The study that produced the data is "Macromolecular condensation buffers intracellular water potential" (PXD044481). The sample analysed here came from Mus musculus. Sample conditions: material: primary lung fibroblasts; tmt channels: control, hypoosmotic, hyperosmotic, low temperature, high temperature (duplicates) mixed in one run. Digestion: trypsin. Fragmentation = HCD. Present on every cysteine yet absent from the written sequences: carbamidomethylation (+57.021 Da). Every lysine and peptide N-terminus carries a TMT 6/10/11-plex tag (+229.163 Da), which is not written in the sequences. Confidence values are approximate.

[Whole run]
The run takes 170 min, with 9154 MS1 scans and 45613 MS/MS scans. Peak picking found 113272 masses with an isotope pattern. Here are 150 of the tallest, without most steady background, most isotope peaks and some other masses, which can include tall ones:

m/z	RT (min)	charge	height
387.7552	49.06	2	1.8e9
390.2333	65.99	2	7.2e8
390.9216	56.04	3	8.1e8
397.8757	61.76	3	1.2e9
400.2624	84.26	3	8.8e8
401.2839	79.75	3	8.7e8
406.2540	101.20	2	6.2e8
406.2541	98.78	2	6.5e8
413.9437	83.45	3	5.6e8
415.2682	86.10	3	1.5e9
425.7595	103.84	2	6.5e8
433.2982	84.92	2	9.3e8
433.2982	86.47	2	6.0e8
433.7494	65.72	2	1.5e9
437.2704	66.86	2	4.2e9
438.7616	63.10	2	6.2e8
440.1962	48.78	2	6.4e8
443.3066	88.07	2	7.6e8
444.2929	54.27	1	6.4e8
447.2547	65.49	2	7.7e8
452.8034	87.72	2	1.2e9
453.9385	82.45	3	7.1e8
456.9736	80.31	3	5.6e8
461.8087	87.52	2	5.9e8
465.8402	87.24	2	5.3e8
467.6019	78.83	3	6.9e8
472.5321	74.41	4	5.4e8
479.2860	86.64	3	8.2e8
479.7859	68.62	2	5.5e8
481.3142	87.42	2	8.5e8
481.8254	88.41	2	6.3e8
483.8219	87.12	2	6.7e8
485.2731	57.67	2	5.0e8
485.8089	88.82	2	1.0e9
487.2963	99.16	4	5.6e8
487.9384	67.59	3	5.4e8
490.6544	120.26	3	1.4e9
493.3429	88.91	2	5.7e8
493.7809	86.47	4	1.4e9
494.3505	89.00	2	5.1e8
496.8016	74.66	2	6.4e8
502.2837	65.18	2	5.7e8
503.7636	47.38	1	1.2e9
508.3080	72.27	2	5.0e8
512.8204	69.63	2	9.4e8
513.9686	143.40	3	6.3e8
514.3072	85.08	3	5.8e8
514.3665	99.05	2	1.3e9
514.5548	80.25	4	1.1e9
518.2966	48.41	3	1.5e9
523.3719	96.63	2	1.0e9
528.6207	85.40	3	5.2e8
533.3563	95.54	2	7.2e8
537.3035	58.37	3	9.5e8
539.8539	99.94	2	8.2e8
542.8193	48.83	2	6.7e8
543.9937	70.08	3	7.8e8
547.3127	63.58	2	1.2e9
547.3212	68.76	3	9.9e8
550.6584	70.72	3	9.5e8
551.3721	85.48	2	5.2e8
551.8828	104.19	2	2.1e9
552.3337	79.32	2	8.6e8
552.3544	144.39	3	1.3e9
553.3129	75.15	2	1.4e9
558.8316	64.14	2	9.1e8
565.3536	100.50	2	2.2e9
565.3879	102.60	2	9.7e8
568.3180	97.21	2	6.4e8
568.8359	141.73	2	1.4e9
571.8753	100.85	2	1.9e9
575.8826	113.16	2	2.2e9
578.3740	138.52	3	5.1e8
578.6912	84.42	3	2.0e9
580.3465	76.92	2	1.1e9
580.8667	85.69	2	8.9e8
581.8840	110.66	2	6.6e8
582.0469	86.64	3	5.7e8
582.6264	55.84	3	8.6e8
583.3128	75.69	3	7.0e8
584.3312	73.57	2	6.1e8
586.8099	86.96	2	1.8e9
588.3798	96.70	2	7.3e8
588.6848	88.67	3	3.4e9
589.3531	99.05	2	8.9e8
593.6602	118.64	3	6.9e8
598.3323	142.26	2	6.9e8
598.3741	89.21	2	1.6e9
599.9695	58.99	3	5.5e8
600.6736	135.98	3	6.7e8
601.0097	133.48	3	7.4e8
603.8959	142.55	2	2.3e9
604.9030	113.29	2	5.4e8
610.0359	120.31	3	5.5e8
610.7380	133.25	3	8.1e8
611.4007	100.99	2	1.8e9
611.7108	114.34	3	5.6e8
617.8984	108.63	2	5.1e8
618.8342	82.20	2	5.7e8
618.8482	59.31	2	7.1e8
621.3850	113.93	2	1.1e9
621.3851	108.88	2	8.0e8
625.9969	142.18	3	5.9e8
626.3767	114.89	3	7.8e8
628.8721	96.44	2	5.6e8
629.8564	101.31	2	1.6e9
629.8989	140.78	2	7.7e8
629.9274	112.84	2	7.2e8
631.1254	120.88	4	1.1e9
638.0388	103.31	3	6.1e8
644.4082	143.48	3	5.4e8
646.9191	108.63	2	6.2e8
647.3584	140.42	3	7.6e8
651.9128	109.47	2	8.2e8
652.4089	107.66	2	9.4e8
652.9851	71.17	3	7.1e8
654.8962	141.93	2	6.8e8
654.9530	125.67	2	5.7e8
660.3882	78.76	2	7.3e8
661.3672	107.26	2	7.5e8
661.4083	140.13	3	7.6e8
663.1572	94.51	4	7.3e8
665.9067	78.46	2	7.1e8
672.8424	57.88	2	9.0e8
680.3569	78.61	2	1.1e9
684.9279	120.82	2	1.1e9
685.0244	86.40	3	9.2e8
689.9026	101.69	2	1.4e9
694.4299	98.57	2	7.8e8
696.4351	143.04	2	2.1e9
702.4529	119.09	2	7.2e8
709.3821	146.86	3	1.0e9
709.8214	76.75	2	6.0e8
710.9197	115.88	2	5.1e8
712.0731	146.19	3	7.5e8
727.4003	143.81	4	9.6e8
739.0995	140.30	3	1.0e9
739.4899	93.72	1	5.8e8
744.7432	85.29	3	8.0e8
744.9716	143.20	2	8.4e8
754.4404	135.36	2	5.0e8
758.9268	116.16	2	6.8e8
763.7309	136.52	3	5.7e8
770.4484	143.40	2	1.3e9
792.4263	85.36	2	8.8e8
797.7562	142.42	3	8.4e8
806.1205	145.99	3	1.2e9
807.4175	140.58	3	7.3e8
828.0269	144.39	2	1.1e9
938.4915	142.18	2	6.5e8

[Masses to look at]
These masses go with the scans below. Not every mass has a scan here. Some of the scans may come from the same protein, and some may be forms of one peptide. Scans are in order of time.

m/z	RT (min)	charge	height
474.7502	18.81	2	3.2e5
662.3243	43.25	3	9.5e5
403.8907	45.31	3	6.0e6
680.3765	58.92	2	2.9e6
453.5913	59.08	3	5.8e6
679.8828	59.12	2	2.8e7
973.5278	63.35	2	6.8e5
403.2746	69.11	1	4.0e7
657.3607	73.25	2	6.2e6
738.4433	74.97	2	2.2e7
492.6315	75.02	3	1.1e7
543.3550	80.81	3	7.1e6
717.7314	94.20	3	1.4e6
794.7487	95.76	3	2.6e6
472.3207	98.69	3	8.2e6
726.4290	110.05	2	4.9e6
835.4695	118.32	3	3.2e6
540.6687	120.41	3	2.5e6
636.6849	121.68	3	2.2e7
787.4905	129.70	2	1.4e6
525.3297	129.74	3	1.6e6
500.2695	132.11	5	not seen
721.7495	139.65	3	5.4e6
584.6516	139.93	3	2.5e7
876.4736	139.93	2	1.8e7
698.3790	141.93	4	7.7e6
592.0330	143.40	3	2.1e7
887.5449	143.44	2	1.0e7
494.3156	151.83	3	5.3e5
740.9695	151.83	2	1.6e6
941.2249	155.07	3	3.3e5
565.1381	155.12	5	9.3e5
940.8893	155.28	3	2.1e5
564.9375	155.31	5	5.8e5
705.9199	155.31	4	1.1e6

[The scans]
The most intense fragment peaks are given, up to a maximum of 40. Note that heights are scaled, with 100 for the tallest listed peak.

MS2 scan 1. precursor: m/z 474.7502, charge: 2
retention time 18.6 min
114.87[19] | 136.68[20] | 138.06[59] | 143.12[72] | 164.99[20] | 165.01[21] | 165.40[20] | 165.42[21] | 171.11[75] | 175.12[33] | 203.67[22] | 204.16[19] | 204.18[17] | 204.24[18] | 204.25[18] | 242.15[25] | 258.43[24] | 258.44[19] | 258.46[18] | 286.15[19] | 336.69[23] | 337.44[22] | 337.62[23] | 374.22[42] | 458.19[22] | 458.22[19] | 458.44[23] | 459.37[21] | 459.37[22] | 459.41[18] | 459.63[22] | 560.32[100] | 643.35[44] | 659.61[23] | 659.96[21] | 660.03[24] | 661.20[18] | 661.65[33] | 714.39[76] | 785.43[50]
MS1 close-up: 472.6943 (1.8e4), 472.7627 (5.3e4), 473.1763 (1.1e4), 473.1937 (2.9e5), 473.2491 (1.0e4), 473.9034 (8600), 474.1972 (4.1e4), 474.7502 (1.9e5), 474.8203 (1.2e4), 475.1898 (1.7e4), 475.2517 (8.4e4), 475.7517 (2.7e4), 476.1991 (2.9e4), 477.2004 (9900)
What each peak is: no assignments
Best candidate: not identified

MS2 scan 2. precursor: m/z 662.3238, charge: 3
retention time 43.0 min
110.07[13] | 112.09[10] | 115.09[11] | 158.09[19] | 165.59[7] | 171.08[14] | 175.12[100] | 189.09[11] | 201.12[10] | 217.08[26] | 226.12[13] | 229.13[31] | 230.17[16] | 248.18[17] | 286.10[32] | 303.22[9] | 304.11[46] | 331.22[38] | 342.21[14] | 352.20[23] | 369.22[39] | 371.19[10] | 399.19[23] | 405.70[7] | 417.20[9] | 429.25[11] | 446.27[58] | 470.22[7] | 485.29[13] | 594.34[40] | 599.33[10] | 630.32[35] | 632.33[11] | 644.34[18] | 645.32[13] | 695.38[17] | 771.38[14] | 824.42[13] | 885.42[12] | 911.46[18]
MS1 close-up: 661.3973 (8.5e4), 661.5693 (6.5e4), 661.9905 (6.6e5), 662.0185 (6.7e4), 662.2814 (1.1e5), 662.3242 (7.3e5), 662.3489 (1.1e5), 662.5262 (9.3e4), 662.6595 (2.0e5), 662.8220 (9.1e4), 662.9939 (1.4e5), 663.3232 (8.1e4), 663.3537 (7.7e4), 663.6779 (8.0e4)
What each peak is: no assignments
Best candidate: no peptide assigned

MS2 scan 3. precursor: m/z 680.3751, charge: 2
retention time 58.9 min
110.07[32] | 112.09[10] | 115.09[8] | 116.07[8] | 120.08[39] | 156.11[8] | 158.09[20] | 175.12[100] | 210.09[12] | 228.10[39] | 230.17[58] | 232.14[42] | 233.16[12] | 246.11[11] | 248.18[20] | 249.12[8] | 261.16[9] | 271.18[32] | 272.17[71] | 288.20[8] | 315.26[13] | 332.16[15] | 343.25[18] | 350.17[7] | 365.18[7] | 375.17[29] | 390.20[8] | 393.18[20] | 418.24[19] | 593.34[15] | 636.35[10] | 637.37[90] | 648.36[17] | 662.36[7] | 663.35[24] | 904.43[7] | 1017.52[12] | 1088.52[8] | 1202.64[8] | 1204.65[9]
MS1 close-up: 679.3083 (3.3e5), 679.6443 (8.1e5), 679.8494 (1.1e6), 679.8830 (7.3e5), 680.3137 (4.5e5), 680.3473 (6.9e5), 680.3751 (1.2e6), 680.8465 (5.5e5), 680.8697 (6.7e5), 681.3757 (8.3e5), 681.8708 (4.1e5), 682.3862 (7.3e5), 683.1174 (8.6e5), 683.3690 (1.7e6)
What each peak is:
m/z 175.12: y1
m/z 230.17: intact tag
m/z 232.14: y2
m/z 158.09: y1-NH3
m/z 393.18: y9-H2O²⁺
m/z 343.25: b1
m/z 315.26: a1
m/z 112.09: Imm-R-NH3
Best candidate: IITGGAAAQ(deam)DGR (0.50) or something else (0.50)

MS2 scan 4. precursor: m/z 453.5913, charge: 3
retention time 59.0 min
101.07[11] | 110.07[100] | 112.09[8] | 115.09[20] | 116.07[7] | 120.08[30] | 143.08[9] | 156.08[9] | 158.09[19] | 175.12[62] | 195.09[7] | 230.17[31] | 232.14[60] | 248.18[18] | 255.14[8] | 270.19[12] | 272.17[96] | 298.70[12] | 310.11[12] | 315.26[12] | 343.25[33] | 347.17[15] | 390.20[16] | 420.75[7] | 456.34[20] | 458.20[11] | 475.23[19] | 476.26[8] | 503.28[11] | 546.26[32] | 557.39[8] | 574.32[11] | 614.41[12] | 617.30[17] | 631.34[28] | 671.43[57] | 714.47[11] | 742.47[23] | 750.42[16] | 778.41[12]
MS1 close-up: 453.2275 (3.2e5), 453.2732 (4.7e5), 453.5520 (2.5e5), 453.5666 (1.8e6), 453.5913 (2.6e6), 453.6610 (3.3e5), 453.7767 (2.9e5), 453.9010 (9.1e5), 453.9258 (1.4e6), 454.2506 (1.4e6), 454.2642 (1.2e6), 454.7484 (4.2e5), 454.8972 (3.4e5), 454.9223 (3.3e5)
What each peak is:
m/z 175.12: y1
m/z 232.14: y2
m/z 671.43: b5
m/z 343.25: b1
m/z 546.26: y5
m/z 230.17: intact tag
m/z 742.47: b6
m/z 456.34: b2
m/z 115.09: int(AA-CO)
m/z 158.09: y1-NH3
m/z 475.23: y4
m/z 617.30: y6
m/z 347.17: y3
m/z 614.41: b4
m/z 315.26: a1
m/z 714.47: a6
m/z 101.07: Imm-Q
m/z 458.20: y4-NH3
m/z 143.08: int(AA)
m/z 557.39: b3
m/z 112.09: Imm-R-NH3
Best candidate: IITGGAAAQDGR (0.99)

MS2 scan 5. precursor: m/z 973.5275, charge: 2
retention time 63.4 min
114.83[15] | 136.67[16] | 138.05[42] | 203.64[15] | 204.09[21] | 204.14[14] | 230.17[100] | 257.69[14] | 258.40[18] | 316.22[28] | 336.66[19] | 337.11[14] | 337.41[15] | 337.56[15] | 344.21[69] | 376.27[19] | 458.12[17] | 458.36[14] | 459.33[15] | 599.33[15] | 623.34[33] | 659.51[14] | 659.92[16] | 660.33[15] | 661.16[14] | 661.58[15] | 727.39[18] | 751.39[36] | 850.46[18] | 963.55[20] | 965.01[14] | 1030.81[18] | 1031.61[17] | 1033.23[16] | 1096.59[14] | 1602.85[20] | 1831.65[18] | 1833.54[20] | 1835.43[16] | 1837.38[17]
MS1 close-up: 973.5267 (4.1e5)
What each peak is:
m/z 230.17: intact tag
m/z 344.21: b1
m/z 751.39: y4
m/z 623.34: y3
m/z 316.22: a1
m/z 963.55: y6
m/z 1602.85: y12
m/z 376.27: y1
m/z 850.46: y5
m/z 727.39: b5
m/z 599.33: b4
m/z 1096.59: b8
m/z 965.01: p-NH3²⁺
Best candidate: NPSAQQQLVQSCK (0.99)

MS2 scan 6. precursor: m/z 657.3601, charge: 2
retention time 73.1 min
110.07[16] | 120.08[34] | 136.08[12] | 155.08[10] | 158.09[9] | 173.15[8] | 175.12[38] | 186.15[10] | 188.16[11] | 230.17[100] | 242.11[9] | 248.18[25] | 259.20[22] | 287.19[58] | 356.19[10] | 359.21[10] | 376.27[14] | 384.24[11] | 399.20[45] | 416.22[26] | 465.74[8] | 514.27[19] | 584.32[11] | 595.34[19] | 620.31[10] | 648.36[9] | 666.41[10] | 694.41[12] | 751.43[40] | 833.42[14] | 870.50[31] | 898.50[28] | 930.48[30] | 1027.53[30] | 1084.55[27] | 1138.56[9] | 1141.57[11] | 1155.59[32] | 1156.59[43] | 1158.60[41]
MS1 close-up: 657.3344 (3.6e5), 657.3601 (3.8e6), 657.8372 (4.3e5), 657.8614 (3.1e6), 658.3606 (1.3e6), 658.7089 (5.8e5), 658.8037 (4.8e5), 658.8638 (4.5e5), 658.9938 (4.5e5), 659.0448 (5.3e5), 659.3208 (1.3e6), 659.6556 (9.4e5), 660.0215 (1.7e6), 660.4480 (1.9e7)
What each peak is:
m/z 230.17: intact tag
m/z 287.19: b1
m/z 399.20: y4-NH3
m/z 751.43: b7
m/z 175.12: y1
m/z 120.08: Imm-F
m/z 870.50: a8
m/z 930.48: y10
m/z 1027.53: y11
m/z 898.50: b8
m/z 416.22: y4
m/z 259.20: a1
m/z 595.34: b5
m/z 514.27: y11²⁺
m/z 833.42: y9
m/z 694.41: b6
m/z 384.24: b2
m/z 620.31: y6
m/z 666.41: a6
m/z 155.08: int(PG)
m/z 158.09: y1-NH3
m/z 242.11: int(PGS)
m/z 648.36: p-H2O²⁺
m/z 465.74: y10²⁺
Best candidate: GPPGGVGFPGSR (0.99)

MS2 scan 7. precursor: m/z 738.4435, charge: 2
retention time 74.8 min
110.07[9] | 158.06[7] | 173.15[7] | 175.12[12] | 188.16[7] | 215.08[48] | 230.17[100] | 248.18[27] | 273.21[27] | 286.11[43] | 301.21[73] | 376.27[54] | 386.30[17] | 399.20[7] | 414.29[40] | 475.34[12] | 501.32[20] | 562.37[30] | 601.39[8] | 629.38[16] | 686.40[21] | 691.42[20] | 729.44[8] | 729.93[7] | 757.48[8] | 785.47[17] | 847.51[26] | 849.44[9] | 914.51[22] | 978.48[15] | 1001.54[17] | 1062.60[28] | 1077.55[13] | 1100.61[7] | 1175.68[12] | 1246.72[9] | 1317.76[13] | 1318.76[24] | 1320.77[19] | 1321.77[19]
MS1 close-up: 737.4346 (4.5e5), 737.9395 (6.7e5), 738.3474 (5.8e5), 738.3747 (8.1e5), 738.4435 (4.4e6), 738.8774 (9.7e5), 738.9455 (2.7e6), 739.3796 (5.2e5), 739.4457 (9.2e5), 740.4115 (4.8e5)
What each peak is:
m/z 230.17: intact tag
m/z 301.21: b1
m/z 376.27: y1
m/z 414.29: b2
m/z 562.37: y3
m/z 1062.60: y8
m/z 273.21: a1
m/z 847.51: y6
m/z 914.51: b7
m/z 686.40: b5
m/z 691.42: y4
m/z 501.32: b3
m/z 386.30: a2
m/z 1001.54: b8
m/z 785.47: b6
m/z 629.38: b4
m/z 475.34: y2
m/z 1175.68: y9
m/z 601.39: a4
m/z 729.44: p-H2O²⁺
m/z 757.48: a6
m/z 1100.61: b9
m/z 729.93: p-NH3²⁺
Best candidate: AISQGVESVK (0.99)

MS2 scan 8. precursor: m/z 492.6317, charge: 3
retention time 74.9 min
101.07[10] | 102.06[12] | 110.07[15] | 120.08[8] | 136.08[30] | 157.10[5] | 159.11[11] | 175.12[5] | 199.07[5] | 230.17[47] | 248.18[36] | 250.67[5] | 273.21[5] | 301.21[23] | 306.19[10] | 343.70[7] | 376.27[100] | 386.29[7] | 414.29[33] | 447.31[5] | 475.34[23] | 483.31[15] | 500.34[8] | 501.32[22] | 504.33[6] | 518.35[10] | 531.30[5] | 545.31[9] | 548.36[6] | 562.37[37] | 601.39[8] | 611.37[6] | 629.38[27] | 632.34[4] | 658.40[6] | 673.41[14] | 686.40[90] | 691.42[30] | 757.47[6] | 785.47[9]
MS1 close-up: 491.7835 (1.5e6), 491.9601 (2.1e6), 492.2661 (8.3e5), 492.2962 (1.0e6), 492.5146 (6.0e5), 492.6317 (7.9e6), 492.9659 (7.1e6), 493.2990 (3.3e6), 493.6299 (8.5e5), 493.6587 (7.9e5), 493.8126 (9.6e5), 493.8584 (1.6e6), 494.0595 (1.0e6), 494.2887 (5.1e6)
The same neutral mass as scan 7, at another charge and at about the same time. Shared peaks include that scan's b3, b4, b5, b6, y1, y2, y3 and y4.
What each peak is:
m/z 376.27: y1
m/z 686.40: b5
m/z 230.17: intact tag
m/z 562.37: y3
m/z 414.29: b2
m/z 691.42: y4
m/z 629.38: b4
m/z 301.21: b1
m/z 475.34: y2
m/z 501.32: b3
m/z 483.31: b3-H2O
m/z 673.41: y4-H2O
m/z 102.06: Imm-E
m/z 101.07: Imm-Q
m/z 785.47: b6
m/z 601.39: a4
m/z 386.29: a2
m/z 658.40: a5
m/z 611.37: b4-H2O
m/z 757.47: a6
m/z 273.21: a1
m/z 157.10: int(GV)
Best candidate: AISQGVESVK (0.99)

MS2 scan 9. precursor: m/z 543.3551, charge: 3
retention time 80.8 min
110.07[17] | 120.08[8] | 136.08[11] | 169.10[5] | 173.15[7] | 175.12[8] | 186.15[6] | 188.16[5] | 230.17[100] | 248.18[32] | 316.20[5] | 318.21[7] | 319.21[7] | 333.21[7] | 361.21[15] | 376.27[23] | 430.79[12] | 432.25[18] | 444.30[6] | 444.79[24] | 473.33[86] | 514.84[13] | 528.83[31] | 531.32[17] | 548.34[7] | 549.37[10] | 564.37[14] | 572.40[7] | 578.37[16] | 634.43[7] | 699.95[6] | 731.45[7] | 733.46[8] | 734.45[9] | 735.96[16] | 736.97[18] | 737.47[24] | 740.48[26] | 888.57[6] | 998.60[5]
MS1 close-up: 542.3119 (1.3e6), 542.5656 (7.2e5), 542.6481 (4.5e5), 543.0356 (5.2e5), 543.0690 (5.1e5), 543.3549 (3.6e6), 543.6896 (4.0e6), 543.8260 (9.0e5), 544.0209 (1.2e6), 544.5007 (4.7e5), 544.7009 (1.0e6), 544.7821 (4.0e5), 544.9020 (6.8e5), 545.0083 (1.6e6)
What each peak is:
m/z 230.17: intact tag
m/z 473.33: y2
m/z 528.83: b6²⁺
m/z 740.48: y5
m/z 444.79: b4²⁺
m/z 376.27: y1
m/z 432.25: b2
m/z 531.32: b3
m/z 578.37: b7²⁺
m/z 361.21: b1
m/z 549.37: y6²⁺
m/z 333.21: a1
m/z 634.43: y8²⁺
m/z 572.40: y3
m/z 888.57: b4
m/z 169.10: int(PA)
Best candidate: MAVKPAVPK (0.99)

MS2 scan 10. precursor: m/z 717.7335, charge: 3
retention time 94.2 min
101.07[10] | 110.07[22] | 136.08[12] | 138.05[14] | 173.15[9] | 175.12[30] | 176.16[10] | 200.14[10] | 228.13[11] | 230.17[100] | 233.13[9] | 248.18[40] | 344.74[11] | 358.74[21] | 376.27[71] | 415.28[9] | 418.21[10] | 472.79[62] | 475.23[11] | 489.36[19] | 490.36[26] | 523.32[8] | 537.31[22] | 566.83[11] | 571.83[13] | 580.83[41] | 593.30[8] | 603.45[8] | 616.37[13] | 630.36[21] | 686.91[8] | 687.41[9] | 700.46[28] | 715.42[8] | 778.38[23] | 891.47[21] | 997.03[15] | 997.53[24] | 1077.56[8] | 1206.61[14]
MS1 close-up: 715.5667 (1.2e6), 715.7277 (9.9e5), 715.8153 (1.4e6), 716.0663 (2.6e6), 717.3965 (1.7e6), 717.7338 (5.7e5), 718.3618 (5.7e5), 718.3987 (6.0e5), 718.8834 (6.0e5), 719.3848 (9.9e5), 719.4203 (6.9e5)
What each peak is:
m/z 230.17: intact tag
m/z 472.79: b4²⁺
m/z 580.83: b6²⁺
m/z 175.12: y1
m/z 778.38: y7
m/z 537.31: b5²⁺
m/z 891.47: y8
m/z 630.36: b7²⁺
m/z 358.74: b2²⁺
m/z 1206.61: y11
m/z 571.83: b6-H2O²⁺
m/z 136.08: Imm-Y
m/z 475.23: y4-NH3
m/z 101.07: Imm-Q
m/z 418.21: y3-NH3
m/z 415.28: b3²⁺
m/z 687.41: b8²⁺ 13C
m/z 593.30: y5
m/z 686.91: b8²⁺
m/z 715.42: b9²⁺
m/z 1077.56: y10
Best candidate: KELDESVLGQTGPYR via the M+1 peak (0.99)

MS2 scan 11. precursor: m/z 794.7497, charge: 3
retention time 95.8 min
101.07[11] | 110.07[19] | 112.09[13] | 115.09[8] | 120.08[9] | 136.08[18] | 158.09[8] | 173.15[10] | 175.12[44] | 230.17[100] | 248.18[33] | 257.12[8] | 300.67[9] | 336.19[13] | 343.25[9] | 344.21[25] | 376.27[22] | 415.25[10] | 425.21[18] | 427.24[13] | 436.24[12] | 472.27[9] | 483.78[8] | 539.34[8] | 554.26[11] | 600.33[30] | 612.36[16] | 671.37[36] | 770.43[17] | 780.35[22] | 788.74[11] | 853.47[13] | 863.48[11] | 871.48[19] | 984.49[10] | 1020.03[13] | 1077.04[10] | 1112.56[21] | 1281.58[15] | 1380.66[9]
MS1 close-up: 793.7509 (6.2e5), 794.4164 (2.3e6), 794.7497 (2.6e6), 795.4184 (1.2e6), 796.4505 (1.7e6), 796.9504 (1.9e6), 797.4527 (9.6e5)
What each peak is:
m/z 230.17: intact tag
m/z 175.12: y1
m/z 671.37: b5
m/z 600.33: b4
m/z 344.21: b1
m/z 780.35: y6
m/z 871.48: b7
m/z 136.08: Imm-Y
m/z 425.21: y3
m/z 770.43: b6
m/z 1281.58: y10-NH3
m/z 112.09: Imm-R-NH3
m/z 853.47: b7-H2O
m/z 554.26: y4
m/z 101.07: Imm-Q
m/z 788.74: p-NH3³⁺
m/z 415.25: b2
m/z 472.27: b3
m/z 1380.66: y11-NH3
m/z 257.12: int(AGQ)
m/z 158.09: y1-NH3
Best candidate: NAGQAVTIVAQYRPEEYSR via the M+1 peak (0.90)

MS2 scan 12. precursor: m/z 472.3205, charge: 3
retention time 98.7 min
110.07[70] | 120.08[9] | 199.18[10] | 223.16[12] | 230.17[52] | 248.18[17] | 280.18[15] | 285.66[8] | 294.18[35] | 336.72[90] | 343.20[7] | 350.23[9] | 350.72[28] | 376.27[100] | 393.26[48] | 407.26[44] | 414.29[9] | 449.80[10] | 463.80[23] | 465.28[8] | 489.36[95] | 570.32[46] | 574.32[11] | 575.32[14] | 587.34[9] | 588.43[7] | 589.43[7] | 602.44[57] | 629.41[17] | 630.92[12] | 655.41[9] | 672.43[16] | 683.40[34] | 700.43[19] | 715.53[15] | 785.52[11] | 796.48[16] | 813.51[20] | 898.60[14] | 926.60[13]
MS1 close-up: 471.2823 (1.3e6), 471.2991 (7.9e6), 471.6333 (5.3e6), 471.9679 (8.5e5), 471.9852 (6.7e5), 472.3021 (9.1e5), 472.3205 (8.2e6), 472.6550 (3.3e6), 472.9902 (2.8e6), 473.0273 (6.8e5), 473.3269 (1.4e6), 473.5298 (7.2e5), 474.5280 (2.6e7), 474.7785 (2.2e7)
What each peak is:
m/z 376.27: y1
m/z 489.36: y2
m/z 602.44: y3
m/z 230.17: intact tag
m/z 570.32: b3-NH3
m/z 407.26: b5²⁺
m/z 294.18: b3²⁺
m/z 683.40: b4-NH3
m/z 350.72: b4²⁺
m/z 463.80: b6²⁺
m/z 813.51: b5
m/z 700.43: b4
m/z 796.48: b5-NH3
m/z 672.43: a4
m/z 715.53: y4
m/z 898.60: a6
m/z 926.60: b6
m/z 785.52: a5
m/z 587.34: b3
m/z 285.66: b3-NH3²⁺
Best candidate: RSNLLLLK (0.99)

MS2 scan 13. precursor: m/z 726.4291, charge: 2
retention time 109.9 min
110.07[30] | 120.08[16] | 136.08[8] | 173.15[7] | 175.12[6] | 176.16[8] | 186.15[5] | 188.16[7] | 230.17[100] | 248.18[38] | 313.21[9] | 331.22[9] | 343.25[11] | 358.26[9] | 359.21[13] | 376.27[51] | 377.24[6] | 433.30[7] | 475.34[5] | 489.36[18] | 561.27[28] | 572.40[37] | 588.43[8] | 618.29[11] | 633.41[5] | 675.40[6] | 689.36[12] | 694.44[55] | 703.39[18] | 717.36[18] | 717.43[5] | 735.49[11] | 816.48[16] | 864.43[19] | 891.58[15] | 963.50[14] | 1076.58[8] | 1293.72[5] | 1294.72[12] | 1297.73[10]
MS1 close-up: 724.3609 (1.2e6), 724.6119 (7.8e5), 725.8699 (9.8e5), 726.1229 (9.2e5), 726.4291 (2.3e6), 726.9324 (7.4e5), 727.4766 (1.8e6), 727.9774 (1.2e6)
What each peak is:
m/z 230.17: intact tag
m/z 376.27: y1
m/z 561.27: b3
m/z 864.43: b6
m/z 717.36: b5
m/z 489.36: y2
m/z 120.08: Imm-F
m/z 891.58: y6
m/z 963.50: b7
m/z 359.21: b1
m/z 689.36: a5
m/z 618.29: b4
m/z 735.49: y4
m/z 331.22: a1
m/z 358.26: y1-H2O
m/z 588.43: y3
m/z 1076.58: b8
m/z 717.43: p-H2O²⁺
Best candidate: ESDGVFVLK (0.99)

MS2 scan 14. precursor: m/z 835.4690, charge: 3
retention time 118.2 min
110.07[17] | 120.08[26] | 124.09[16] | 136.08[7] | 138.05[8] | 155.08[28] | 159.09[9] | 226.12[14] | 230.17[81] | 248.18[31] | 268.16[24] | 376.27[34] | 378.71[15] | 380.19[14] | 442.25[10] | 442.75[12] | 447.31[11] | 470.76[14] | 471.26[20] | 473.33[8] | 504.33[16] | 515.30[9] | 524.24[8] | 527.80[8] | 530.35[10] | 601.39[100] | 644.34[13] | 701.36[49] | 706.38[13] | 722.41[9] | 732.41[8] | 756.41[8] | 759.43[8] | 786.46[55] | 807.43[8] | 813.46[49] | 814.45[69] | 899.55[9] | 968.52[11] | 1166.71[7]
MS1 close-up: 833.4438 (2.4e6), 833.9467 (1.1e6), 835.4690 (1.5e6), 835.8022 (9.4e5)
What each peak is:
m/z 601.39: y4
m/z 230.17: intact tag
m/z 814.45: b6
m/z 786.46: y6
m/z 701.36: b5
m/z 376.27: y1
m/z 155.08: int(PG)
m/z 268.16: int(GLP)
m/z 504.33: y3
m/z 226.12: int(PQ)
m/z 380.19: int(PGPQ)
m/z 644.34: b4
m/z 968.52: b8
m/z 447.31: y2
m/z 899.55: y7
m/z 515.30: b3
m/z 759.43: y14-H2O²⁺
m/z 524.24: int(PGPQGS)
m/z 1166.71: y10
Best candidate: DGLEGLPGPQGSPGLIGQPGAK via the M+1 peak (0.99)

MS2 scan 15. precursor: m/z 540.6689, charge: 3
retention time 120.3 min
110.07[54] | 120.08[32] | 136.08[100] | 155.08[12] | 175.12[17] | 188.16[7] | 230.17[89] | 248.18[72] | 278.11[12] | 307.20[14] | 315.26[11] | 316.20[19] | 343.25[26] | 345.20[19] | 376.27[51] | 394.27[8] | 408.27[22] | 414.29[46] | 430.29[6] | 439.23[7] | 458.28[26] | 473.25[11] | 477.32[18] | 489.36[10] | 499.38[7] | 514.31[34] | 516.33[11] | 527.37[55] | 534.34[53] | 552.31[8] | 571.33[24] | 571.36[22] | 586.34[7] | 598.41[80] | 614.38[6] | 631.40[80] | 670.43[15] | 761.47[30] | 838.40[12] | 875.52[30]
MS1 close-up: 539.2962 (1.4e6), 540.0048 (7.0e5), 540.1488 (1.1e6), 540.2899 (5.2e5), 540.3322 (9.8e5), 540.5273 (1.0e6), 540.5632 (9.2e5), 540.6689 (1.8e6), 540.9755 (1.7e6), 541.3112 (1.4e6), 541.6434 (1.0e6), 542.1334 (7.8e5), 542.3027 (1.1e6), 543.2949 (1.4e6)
What each peak is:
m/z 136.08: Imm-Y
m/z 230.17: intact tag
m/z 598.41: b4
m/z 631.40: y4
m/z 527.37: b3
m/z 534.34: y3
m/z 376.27: y1
m/z 414.29: b2
m/z 875.52: b6
m/z 761.47: b5
m/z 343.25: b1
m/z 316.20: y4²⁺
m/z 477.32: y2
m/z 307.20: y4-H2O²⁺
m/z 278.11: int(YN)
m/z 155.08: int(PG)
m/z 315.26: a1
m/z 516.33: y3-H2O
m/z 499.38: a3
Best candidate: IAIAYNLPGTK via the M+1 peak (0.99)

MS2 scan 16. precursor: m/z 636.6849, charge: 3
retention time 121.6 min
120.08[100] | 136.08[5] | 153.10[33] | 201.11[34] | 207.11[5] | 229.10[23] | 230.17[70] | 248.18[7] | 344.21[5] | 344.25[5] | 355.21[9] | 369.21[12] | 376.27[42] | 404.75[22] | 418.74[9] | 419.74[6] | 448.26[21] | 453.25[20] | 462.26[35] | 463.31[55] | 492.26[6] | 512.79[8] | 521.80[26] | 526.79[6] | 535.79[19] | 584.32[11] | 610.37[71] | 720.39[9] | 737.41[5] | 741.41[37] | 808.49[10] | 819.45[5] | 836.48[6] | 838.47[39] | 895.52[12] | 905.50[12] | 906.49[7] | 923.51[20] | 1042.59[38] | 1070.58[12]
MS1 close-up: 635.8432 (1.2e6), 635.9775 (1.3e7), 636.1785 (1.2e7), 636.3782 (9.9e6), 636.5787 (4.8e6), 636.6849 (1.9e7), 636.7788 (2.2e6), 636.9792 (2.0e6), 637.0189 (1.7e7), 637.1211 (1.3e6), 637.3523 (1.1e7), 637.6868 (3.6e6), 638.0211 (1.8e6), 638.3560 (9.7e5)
What each peak is:
m/z 120.08: Imm-F
m/z 610.37: y3
m/z 230.17: intact tag
m/z 463.31: y2
m/z 376.27: y1
m/z 838.47: y5
m/z 1042.59: a7
m/z 741.41: y4
m/z 462.26: b6²⁺
m/z 201.11: int(PM-CO)
m/z 229.10: int(PM)
m/z 453.25: b6-H2O²⁺
m/z 923.51: b6
m/z 535.79: b7²⁺
m/z 1070.58: b7
m/z 895.52: a6
m/z 369.21: b4²⁺
m/z 905.50: b6-H2O
m/z 584.32: b8²⁺
m/z 808.49: a5
m/z 720.39: b4-NH3
m/z 418.74: b5²⁺
m/z 906.49: b6-NH3
m/z 526.79: b7-H2O²⁺
m/z 836.48: b5
m/z 419.74: y5²⁺
m/z 819.45: b5-NH3
m/z 136.08: Imm-Y
m/z 737.41: b4
Best candidate: RTYSVSFPMFSK (0.99)

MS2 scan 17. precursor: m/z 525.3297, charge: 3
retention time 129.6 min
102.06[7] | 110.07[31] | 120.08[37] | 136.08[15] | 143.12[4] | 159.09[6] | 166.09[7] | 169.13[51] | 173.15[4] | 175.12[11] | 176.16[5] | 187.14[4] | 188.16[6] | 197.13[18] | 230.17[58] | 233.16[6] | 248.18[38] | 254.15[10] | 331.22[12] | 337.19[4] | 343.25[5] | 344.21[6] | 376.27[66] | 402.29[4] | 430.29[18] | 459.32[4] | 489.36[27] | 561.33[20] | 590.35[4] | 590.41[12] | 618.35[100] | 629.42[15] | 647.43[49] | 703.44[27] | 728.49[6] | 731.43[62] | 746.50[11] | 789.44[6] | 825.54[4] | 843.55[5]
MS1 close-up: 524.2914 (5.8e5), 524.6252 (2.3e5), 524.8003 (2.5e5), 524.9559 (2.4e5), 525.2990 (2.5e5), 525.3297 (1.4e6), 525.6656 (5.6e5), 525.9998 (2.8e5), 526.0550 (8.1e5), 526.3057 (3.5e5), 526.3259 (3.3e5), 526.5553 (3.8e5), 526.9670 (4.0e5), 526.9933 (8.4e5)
What each peak is:
m/z 618.35: b4
m/z 376.27: y1
m/z 731.43: b5
m/z 230.17: intact tag
m/z 169.13: int(PV-CO)
m/z 647.43: y4
m/z 703.44: a5
m/z 489.36: y2
m/z 561.33: b3
m/z 430.29: b2
m/z 197.13: int(PV)
m/z 629.42: y4-H2O
m/z 331.22: b1
m/z 590.41: y3
m/z 746.50: y5
m/z 254.15: int(PVG)
m/z 728.49: y5-H2O
m/z 843.55: y6
m/z 402.29: a2
m/z 590.35: a4
m/z 825.54: y6-H2O
Best candidate: TVMGLPVGTLK (0.99)

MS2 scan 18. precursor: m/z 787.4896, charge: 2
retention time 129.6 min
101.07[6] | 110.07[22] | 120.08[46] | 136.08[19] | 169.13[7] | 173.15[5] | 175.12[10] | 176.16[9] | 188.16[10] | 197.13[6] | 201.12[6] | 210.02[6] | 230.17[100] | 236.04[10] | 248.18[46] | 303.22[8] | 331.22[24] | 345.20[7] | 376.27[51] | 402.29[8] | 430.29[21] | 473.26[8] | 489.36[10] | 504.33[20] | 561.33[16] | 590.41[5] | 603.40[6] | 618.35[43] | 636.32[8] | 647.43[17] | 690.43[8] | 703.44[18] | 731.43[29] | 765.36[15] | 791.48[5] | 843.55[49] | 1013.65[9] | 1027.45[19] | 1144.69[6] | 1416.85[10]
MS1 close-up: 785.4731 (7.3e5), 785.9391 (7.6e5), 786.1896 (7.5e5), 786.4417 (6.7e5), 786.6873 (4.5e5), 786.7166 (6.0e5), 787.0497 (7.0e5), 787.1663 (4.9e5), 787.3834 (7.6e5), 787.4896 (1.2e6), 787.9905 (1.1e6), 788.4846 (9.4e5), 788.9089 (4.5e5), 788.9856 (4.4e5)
Same neutral mass as scan 17, at another charge and at about the same time. Shared peaks include scan 17's b3, b4, b5, y1, y2, y3, y4 and y6.
What each peak is:
m/z 230.17: intact tag
m/z 376.27: y1
m/z 843.55: y6
m/z 618.35: b4
m/z 731.43: b5
m/z 331.22: b1
m/z 430.29: b2
m/z 703.44: a5
m/z 647.43: y4
m/z 561.33: b3
m/z 489.36: y2
m/z 1013.65: y8
m/z 402.29: a2
m/z 303.22: a1
m/z 169.13: int(PV-CO)
m/z 1144.69: y9
m/z 197.13: int(PV)
m/z 590.41: y3
Best candidate: TVMGLPVGTLK (0.99)

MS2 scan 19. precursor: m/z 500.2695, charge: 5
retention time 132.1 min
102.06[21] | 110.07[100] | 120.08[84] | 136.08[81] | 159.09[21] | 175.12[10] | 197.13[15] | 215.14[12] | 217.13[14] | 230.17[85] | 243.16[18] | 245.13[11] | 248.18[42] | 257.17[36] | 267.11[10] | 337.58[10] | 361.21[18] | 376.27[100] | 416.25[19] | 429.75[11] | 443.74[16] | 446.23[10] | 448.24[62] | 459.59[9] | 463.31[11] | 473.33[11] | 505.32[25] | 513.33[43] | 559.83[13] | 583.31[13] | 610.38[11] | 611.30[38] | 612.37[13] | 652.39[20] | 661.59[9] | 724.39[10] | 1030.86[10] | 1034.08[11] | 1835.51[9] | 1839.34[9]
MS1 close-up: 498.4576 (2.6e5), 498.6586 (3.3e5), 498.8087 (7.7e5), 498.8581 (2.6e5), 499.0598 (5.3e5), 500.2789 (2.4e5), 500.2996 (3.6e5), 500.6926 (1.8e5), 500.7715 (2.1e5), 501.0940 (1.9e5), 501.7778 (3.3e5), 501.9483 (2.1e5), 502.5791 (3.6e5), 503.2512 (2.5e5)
What each peak is:
m/z 376.27: y1
m/z 110.07: Imm-H
m/z 230.17: intact tag
m/z 120.08: Imm-F
m/z 136.08: Imm-Y
m/z 448.24: b2
m/z 513.33: y2
m/z 611.30: b3
m/z 257.17: y2²⁺
m/z 102.06: Imm-E
m/z 243.16: y4³⁺
m/z 361.21: b1
m/z 197.13: int(TL-H2O)
m/z 217.13: int(PF-CO)
m/z 559.83: y7²⁺
m/z 583.31: a3
m/z 215.14: int(TL)
m/z 245.13: int(PF)
m/z 267.11: int(EH)
m/z 724.39: b4
Best candidate: MSYLELM(ox)EHPFFTLHK (0.90)

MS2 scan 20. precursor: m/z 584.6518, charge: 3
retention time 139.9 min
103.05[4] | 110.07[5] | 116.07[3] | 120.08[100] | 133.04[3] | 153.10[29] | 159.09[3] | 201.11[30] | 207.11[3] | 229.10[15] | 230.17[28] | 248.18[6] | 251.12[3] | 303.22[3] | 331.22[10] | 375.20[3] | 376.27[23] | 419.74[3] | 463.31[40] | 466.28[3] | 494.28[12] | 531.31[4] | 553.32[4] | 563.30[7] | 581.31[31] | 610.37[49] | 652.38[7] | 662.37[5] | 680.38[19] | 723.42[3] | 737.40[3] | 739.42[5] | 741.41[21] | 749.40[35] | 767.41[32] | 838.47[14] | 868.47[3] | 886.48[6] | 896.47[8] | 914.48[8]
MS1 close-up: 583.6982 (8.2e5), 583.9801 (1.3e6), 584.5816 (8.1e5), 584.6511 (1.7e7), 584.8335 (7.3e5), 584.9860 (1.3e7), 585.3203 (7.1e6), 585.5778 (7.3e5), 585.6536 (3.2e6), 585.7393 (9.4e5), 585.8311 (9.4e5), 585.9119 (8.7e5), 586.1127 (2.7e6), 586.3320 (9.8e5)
Relative to scan 16, the neutral mass is about 156.10 Da lighter. Recurring here: scan 16's y1, y2, y3, y4, y5 and y5²⁺. Moved by the same mass: scan 16's b4 to 581.31 (b3 here), b5 to 680.38 (b4 here), b6 to 767.41 (b5 here), b7 to 914.48 (b6 here).
What each peak is:
m/z 120.08: Imm-F
m/z 610.37: y3
m/z 463.31: y2
m/z 749.40: b5-H2O
m/z 767.41: b5
m/z 581.31: b3
m/z 201.11: int(PM-CO)
m/z 230.17: intact tag
m/z 376.27: y1
m/z 741.41: y4
m/z 680.38: b4
m/z 229.10: int(PM)
m/z 838.47: y5
m/z 494.28: b2
m/z 331.22: b1
m/z 914.48: b6
m/z 896.47: b6-H2O
m/z 652.38: a4
m/z 563.30: b3-H2O
m/z 886.48: a6
m/z 662.37: b4-H2O
m/z 739.42: a5
m/z 553.32: a3
m/z 466.28: a2
m/z 303.22: a1
m/z 419.74: y5²⁺
Best candidate: TYSVSFPMFSK (0.99)

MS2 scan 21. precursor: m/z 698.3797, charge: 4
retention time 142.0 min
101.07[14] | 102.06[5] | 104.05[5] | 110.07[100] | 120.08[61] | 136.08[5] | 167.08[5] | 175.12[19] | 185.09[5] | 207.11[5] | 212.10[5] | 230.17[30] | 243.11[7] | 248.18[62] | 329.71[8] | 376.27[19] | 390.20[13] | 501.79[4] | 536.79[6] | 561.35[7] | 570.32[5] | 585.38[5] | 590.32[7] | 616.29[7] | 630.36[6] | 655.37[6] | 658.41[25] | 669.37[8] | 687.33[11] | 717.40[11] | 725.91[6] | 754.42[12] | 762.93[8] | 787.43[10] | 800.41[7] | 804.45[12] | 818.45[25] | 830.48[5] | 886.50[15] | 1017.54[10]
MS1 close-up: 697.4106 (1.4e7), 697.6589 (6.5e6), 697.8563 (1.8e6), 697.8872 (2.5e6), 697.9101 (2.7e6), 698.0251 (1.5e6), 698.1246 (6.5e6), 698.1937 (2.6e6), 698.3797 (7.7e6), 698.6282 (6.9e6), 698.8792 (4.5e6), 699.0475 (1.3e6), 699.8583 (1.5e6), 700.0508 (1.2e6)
What each peak is:
m/z 230.17: intact tag
m/z 658.41: y4
m/z 376.27: y1
m/z 101.07: Imm-Q
m/z 717.40: b5
m/z 329.71: y4²⁺
m/z 561.35: y3
m/z 630.36: b4
m/z 104.05: Imm-M
m/z 830.48: b6
m/z 102.06: Imm-E
Best candidate: AVTESINQLIMLCTQQAPGQK via the M+2 peak (0.35) or AVTESINQLIMLCTQ(deam)QAPGQK via the M+1 peak (0.20) or AVTESINQLIMLCTQQ(deam)APGQK via the M+1 peak (0.20) or AVTESIN(deam)QLIMLCTQQAPGQK via the M+1 peak (0.10) or something else (0.15)
The extra dalton could be deamidation or an isotope peak.

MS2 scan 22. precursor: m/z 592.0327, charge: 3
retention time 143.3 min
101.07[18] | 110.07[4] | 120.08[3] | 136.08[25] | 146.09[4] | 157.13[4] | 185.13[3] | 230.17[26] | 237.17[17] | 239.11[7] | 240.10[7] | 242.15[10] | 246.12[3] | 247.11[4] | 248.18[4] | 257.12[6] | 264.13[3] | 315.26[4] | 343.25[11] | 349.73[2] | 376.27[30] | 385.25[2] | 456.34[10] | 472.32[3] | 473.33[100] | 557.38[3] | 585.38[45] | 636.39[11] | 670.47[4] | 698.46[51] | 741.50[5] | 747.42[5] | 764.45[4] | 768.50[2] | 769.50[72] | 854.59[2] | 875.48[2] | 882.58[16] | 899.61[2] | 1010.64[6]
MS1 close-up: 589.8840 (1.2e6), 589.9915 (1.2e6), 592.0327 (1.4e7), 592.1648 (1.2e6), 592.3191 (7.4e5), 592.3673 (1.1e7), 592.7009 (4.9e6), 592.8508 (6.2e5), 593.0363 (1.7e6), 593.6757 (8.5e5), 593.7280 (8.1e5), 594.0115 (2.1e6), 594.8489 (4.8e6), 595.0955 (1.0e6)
What each peak is:
m/z 473.33: y2
m/z 769.50: b5
m/z 698.46: b4
m/z 585.38: b3
m/z 376.27: y1
m/z 230.17: intact tag
m/z 136.08: Imm-Y
m/z 101.07: Imm-Q
m/z 237.17: y2²⁺
m/z 882.58: b6
m/z 636.39: y3
m/z 343.25: b1
m/z 242.15: int(LQ)
m/z 456.34: b2
m/z 257.12: int(QQ)
m/z 1010.64: b7
m/z 747.42: y4-NH3
m/z 741.50: a5
m/z 670.47: a4
m/z 157.13: int(LA-CO)
m/z 764.45: y4
m/z 315.26: a1
m/z 557.38: a3
m/z 185.13: int(LA)
m/z 875.48: y5-NH3
m/z 854.59: a6
Best candidate: LLELALQQYPK (0.99)

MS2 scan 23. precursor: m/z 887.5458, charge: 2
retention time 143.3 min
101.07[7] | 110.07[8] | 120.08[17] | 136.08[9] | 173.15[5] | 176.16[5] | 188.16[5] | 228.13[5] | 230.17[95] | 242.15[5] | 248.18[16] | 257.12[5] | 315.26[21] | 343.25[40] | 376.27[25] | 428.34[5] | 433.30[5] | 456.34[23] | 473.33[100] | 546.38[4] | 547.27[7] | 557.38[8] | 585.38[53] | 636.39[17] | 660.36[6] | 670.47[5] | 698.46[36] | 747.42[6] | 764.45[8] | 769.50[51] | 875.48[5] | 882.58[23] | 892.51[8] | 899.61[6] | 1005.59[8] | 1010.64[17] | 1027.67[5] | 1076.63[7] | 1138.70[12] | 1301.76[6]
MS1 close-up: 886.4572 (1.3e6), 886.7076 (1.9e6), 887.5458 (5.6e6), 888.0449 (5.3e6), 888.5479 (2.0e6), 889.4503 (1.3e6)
Same neutral mass as scan 22, in a different charge state and at about the same time. Shared peaks include scan 22's b4, b5, b6, b7, y1, y2, y3 and y4.
What each peak is:
m/z 473.33: y2
m/z 230.17: intact tag
m/z 585.38: b3
m/z 769.50: b5
m/z 343.25: b1
m/z 698.46: b4
m/z 376.27: y1
m/z 882.58: b6
m/z 456.34: b2
m/z 315.26: a1
m/z 636.39: y3
m/z 1010.64: b7
m/z 1138.70: b8
m/z 136.08: Imm-Y
m/z 557.38: a3
m/z 764.45: y4
m/z 1005.59: y6
m/z 892.51: y5
m/z 101.07: Imm-Q
m/z 1076.63: y7
m/z 1301.76: b9
m/z 747.42: y4-NH3
m/z 670.47: a4
m/z 428.34: a2
m/z 242.15: int(LQ)
m/z 875.48: y5-NH3
m/z 257.12: int(QQ)
Best candidate: LLELALQQYPK (0.99)

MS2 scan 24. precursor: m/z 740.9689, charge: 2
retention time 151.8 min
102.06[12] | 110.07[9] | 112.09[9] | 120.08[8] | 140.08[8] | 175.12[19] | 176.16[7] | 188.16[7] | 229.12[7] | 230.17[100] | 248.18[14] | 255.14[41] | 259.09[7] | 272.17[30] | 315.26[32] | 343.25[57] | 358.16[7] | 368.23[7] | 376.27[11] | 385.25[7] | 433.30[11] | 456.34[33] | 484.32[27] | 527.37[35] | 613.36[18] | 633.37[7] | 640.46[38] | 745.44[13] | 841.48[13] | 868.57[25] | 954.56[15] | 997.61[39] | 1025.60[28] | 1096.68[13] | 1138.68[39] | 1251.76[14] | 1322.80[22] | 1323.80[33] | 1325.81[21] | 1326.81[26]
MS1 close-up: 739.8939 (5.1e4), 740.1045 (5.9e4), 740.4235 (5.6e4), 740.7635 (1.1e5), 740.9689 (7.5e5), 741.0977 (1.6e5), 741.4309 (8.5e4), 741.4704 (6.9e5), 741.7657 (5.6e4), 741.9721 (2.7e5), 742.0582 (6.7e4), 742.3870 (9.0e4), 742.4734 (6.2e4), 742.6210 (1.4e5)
What each peak is:
m/z 230.17: intact tag
m/z 343.25: b1
m/z 255.14: y2-NH3
m/z 997.61: b7
m/z 1138.68: y10
m/z 640.46: b4
m/z 527.37: b3
m/z 456.34: b2
m/z 315.26: a1
m/z 272.17: y2
m/z 1025.60: y9
m/z 484.32: y4
m/z 868.57: b6
m/z 175.12: y1
m/z 613.36: y5
m/z 954.56: y8
m/z 841.48: y7
m/z 1096.68: b8
m/z 102.06: Imm-E
m/z 112.09: Imm-R-NH3
m/z 368.23: y3-NH3
m/z 259.09: int(EE)
m/z 229.12: int(VE)
m/z 385.25: y3
m/z 358.16: int(VEE)
Best candidate: LLALVEEVLPR (0.99)

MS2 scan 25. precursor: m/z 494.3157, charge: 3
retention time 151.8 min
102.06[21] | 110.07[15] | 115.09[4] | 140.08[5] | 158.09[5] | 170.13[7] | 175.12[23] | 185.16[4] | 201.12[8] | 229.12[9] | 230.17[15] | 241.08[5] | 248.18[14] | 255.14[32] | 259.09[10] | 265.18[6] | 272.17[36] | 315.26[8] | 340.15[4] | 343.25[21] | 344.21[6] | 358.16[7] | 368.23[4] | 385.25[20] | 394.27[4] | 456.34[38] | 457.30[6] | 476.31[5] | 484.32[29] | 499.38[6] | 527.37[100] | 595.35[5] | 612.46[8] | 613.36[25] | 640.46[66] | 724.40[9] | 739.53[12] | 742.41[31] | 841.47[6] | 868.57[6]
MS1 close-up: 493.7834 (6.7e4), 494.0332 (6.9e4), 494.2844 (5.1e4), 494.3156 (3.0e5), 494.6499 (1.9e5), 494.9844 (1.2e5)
Same neutral mass as scan 24, in a different charge state and at about the same time. Recurring here: that scan's b4, b6, y1, y2, y3, y4, y5 and y7.
What each peak is:
m/z 527.37: b3
m/z 640.46: b4
m/z 456.34: b2
m/z 272.17: y2
m/z 255.14: y2-NH3
m/z 742.41: y6
m/z 484.32: y4
m/z 613.36: y5
m/z 175.12: y1
m/z 343.25: b1
m/z 102.06: Imm-E
m/z 385.25: y3
m/z 230.17: intact tag
m/z 739.53: b5
m/z 259.09: int(EE)
m/z 724.40: y6-H2O
m/z 229.12: int(VE)
m/z 315.26: a1
m/z 201.12: int(VE-CO)
m/z 612.46: a4
m/z 358.16: int(VEE)
m/z 499.38: a3
m/z 841.47: y7
m/z 868.57: b6
m/z 241.08: int(EE-H2O)
m/z 595.35: y5-H2O
m/z 158.09: y1-NH3
m/z 368.23: y3-NH3
m/z 340.15: int(VEE-H2O)
Best candidate: LLALVEEVLPR (0.99)

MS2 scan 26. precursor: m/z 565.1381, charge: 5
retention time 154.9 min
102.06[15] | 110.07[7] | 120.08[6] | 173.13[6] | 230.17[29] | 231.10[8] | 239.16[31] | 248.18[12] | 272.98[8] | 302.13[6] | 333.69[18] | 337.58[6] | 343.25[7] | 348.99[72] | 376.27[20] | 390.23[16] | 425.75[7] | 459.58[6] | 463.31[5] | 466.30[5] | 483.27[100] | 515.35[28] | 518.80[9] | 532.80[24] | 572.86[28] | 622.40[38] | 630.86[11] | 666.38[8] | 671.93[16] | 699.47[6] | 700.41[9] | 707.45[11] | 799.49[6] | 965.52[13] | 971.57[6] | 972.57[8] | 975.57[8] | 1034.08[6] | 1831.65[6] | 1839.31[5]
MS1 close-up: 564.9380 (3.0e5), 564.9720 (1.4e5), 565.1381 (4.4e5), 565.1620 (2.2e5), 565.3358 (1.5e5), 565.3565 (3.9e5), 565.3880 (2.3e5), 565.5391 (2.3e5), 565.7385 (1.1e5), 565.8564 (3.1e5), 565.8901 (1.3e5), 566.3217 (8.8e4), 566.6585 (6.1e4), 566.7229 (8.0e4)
What each peak is:
m/z 483.27: b7²⁺
m/z 622.40: y9²⁺
m/z 230.17: intact tag
m/z 572.86: y8²⁺
m/z 515.35: y7²⁺
m/z 532.80: b8²⁺
m/z 376.27: y1
m/z 333.69: b4²⁺
m/z 671.93: y10²⁺
m/z 390.23: b5²⁺
m/z 102.06: Imm-E
m/z 965.52: b7
m/z 707.45: y11²⁺
m/z 630.86: b10-H2O²⁺
m/z 231.10: int(TE)
m/z 666.38: b4
m/z 110.07: Imm-H
m/z 425.75: b6²⁺
m/z 302.13: int(TEA)
m/z 699.47: y4-NH3
m/z 466.30: b2
Best candidate: VHAELADVLTEAVVDSILAIRK via the M+1 peak (0.99)

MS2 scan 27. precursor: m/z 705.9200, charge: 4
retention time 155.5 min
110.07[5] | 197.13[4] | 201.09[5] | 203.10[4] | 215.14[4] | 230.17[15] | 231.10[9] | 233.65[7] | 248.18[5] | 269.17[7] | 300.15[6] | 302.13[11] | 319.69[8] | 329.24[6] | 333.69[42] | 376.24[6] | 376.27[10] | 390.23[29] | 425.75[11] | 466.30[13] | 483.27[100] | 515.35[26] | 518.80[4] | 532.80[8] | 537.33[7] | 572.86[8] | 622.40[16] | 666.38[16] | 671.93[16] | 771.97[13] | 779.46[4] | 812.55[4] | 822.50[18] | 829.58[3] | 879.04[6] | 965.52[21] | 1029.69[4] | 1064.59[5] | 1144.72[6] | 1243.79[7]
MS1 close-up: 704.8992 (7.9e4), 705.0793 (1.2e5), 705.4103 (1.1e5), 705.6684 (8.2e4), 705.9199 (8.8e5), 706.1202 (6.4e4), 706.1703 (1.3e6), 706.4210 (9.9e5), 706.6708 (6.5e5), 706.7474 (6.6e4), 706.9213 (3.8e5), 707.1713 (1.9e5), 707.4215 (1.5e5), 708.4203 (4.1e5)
What each peak is:
m/z 483.27: b7²⁺
m/z 333.69: b4²⁺
m/z 390.23: b5²⁺
m/z 515.35: y7²⁺
m/z 965.52: b7
m/z 822.50: y13²⁺
m/z 666.38: b4
m/z 671.93: y10²⁺
m/z 622.40: y9²⁺
m/z 230.17: intact tag
m/z 771.97: y12²⁺
m/z 466.30: b2
m/z 425.75: b6²⁺
m/z 302.13: int(TEA)
m/z 376.27: y1
m/z 231.10: int(TE)
m/z 572.86: y8²⁺
m/z 532.80: b8²⁺
m/z 269.17: b3²⁺
m/z 1243.79: y9
m/z 537.33: b3
m/z 233.65: b2²⁺
m/z 879.04: y14²⁺
m/z 1144.72: y8
m/z 300.15: int(LAD)
m/z 329.24: b1
m/z 1064.59: b8
m/z 201.09: int(AE)
m/z 110.07: Imm-H
m/z 779.46: b5
m/z 812.55: y5-NH3
m/z 215.14: int(LT)
m/z 197.13: int(LT-H2O)
m/z 203.10: int(TE-CO)
m/z 1029.69: y7
m/z 829.58: y5
Best candidate: VHAELADVLTEAVVDSILAIRK (0.99)

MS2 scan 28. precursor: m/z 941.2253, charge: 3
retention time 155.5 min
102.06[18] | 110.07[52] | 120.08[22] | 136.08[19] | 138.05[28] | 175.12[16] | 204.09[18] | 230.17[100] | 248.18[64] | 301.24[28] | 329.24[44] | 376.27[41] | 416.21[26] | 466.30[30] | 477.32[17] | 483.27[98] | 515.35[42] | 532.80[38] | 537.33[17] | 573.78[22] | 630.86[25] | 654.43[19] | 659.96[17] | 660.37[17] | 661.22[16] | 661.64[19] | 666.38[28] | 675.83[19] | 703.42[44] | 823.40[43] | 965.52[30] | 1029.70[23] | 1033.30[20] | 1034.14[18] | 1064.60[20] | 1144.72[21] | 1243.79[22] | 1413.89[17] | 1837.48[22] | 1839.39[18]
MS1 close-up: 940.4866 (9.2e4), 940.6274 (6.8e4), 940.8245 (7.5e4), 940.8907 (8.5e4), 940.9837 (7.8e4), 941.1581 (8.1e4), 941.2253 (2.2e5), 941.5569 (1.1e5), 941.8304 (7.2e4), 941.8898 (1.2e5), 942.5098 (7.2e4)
What each peak is:
m/z 230.17: intact tag
m/z 483.27: b7²⁺
m/z 110.07: Imm-H
m/z 329.24: b1
m/z 515.35: y7²⁺
m/z 376.27: y1
m/z 532.80: b8²⁺
m/z 466.30: b2
m/z 965.52: b7
m/z 301.24: a1
m/z 666.38: b4
m/z 630.86: b10-H2O²⁺
m/z 1029.70: y7
m/z 1243.79: y9
m/z 1144.72: y8
m/z 1064.60: b8
m/z 102.06: Imm-E
m/z 537.33: b3
m/z 1413.89: y11
Best candidate: VHAELADVLTEAVVDSILAIRK via the M+1 peak (0.99)

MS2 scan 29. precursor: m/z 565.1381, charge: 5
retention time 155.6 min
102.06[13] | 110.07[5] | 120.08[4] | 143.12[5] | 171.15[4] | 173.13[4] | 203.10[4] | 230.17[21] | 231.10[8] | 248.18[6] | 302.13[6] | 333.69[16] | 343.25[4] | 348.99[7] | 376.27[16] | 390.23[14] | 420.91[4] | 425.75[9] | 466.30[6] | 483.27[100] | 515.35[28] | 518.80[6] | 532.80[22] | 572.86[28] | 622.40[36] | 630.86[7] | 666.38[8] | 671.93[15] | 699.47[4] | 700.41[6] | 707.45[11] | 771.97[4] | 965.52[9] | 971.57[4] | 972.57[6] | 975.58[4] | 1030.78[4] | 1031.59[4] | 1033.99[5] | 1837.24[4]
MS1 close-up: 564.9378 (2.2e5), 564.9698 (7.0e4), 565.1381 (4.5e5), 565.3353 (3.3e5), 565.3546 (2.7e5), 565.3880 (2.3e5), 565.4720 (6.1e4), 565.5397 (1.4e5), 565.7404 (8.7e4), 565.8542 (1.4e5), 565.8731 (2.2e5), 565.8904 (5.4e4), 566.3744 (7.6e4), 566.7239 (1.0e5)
What each peak is:
m/z 483.27: b7²⁺
m/z 622.40: y9²⁺
m/z 515.35: y7²⁺
m/z 572.86: y8²⁺
m/z 532.80: b8²⁺
m/z 230.17: intact tag
m/z 333.69: b4²⁺
m/z 376.27: y1
m/z 671.93: y10²⁺
m/z 390.23: b5²⁺
m/z 102.06: Imm-E
m/z 707.45: y11²⁺
m/z 965.52: b7
m/z 425.75: b6²⁺
m/z 666.38: b4
m/z 231.10: int(TE)
m/z 630.86: b10-H2O²⁺
m/z 466.30: b2
m/z 302.13: int(TEA)
m/z 110.07: Imm-H
m/z 699.47: y4-NH3
m/z 203.10: int(TE-CO)
m/z 771.97: y12²⁺
Best candidate: VHAELADVLTEAVVDSILAIRK via the M+1 peak (0.99)

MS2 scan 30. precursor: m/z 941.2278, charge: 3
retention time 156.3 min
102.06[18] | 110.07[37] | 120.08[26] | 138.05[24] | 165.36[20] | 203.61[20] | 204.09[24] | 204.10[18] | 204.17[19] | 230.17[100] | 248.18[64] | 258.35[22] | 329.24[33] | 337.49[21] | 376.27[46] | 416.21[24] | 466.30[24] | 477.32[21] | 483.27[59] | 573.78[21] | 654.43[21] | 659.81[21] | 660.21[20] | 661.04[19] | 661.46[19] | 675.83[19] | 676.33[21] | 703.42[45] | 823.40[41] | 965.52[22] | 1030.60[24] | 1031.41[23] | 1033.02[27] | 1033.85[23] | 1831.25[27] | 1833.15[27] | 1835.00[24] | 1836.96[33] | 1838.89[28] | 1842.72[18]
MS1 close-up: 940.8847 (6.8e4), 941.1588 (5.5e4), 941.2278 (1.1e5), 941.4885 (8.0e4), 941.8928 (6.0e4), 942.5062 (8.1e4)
What each peak is:
m/z 230.17: intact tag
m/z 483.27: b7²⁺
m/z 376.27: y1
m/z 110.07: Imm-H
m/z 329.24: b1
m/z 466.30: b2
m/z 965.52: b7
m/z 102.06: Imm-E
Best candidate: VHAELADVLTEAVVDSILAIRK via the M+1 peak (0.60) or something else (0.40)

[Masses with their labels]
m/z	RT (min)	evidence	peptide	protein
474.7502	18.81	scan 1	unknown	-
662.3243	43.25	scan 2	unknown	-
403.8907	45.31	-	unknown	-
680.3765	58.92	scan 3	IITGGAAAQ(deam)DGR (only a guess)	Dlg1, if the peptide is right
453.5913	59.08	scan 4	IITGGAAAQDGR	Dlg1
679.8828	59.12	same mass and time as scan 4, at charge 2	IITGGAAAQDGR	Dlg1
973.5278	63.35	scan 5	NPSAQQQLVQSCK	Tln2
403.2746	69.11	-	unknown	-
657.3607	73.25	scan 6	GPPGGVGFPGSR	Col4a1
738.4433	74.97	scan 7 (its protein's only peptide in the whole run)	AISQGVESVK	Timm44 (rests on one peptide)
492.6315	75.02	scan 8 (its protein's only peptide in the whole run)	AISQGVESVK	Timm44 (rests on one peptide)
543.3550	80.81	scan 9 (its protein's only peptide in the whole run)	MAVKPAVPK	Cyb5r4 (rests on one peptide)
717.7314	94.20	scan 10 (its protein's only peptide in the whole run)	KELDESVLGQTGPYR via the M+1 peak	Timm44 (rests on one peptide)
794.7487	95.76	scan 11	NAGQAVTIVAQYRPEEYSR via the M+1 peak	Dlg1
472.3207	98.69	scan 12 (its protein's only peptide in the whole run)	RSNLLLLK	Ptcd2 (rests on one peptide)
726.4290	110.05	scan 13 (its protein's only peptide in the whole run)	ESDGVFVLK	Igsf3 (rests on one peptide)
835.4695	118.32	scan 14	DGLEGLPGPQGSPGLIGQPGAK via the M+1 peak	Col4a1
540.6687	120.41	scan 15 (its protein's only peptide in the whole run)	IAIAYNLPGTK via the M+1 peak	Ptcd2 (rests on one peptide)
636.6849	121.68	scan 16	RTYSVSFPMFSK	Gpx7
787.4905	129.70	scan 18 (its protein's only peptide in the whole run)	TVMGLPVGTLK	Entpd2 (rests on one peptide)
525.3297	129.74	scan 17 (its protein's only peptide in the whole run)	TVMGLPVGTLK	Entpd2 (rests on one peptide)
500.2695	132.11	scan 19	MSYLELM(ox)EHPFFTLHK	Map2k3
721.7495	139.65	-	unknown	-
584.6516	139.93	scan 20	TYSVSFPMFSK	Gpx7
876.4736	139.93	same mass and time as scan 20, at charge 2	TYSVSFPMFSK	Gpx7
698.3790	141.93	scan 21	AVTESINQLIMLCTQQAPGQK via the M+2 peak (uncertain)	Tln2
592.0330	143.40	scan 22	LLELALQQYPK	Dnajc1
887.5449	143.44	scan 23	LLELALQQYPK	Dnajc1
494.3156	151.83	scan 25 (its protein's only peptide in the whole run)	LLALVEEVLPR	Podxl2 (rests on one peptide)
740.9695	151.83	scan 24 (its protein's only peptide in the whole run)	LLALVEEVLPR	Podxl2 (rests on one peptide)
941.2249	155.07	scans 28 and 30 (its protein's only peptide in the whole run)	VHAELADVLTEAVVDSILAIRK via the M+1 peak	Cct6a (rests on one peptide)
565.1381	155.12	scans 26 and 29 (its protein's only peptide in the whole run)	VHAELADVLTEAVVDSILAIRK via the M+1 peak	Cct6a (rests on one peptide)
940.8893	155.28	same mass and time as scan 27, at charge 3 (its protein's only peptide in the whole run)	VHAELADVLTEAVVDSILAIRK	Cct6a (rests on one peptide)
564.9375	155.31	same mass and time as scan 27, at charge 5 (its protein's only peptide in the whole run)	VHAELADVLTEAVVDSILAIRK	Cct6a (rests on one peptide)
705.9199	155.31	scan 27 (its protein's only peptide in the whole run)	VHAELADVLTEAVVDSILAIRK	Cct6a (rests on one peptide)

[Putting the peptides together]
- Scans 4 and 11: 2 peptides of Disks large homolog 1 (Dlg1, Q811D0). These scans cover residues 258-269 and 534-552 of its 905 residues. Scan 3 may belong here too.
- Scans 5 and 21: 2 peptides of Talin-2 (Tln2, Q71LX4). These scans cover residues 948-960 and 1344-1364 of its 2375 residues.
- Scans 6 and 14: 2 peptides of Collagen alpha-1(IV) chain (Col4a1, P02463). These scans cover residues 506-527 and 586-597 of its 1669 residues.
- Scans 7, 8 and 10: 2 peptides of Mitochondrial import inner membrane translocase subunit TIM44 (Timm44, O35857). These scans cover residues 178-202 of its 452 residues.
- Scans 12 and 15: 2 peptides of Pentatricopeptide repeat-containing protein 2, mitochondrial (Ptcd2, Q8R3K3). These scans cover residues 56-66 and 355-362 of its 381 residues.
- Scans 16 and 20: 2 peptides of Glutathione peroxidase 7 (Gpx7, Q99LJ6). These scans cover residues 105-116 of its 186 residues.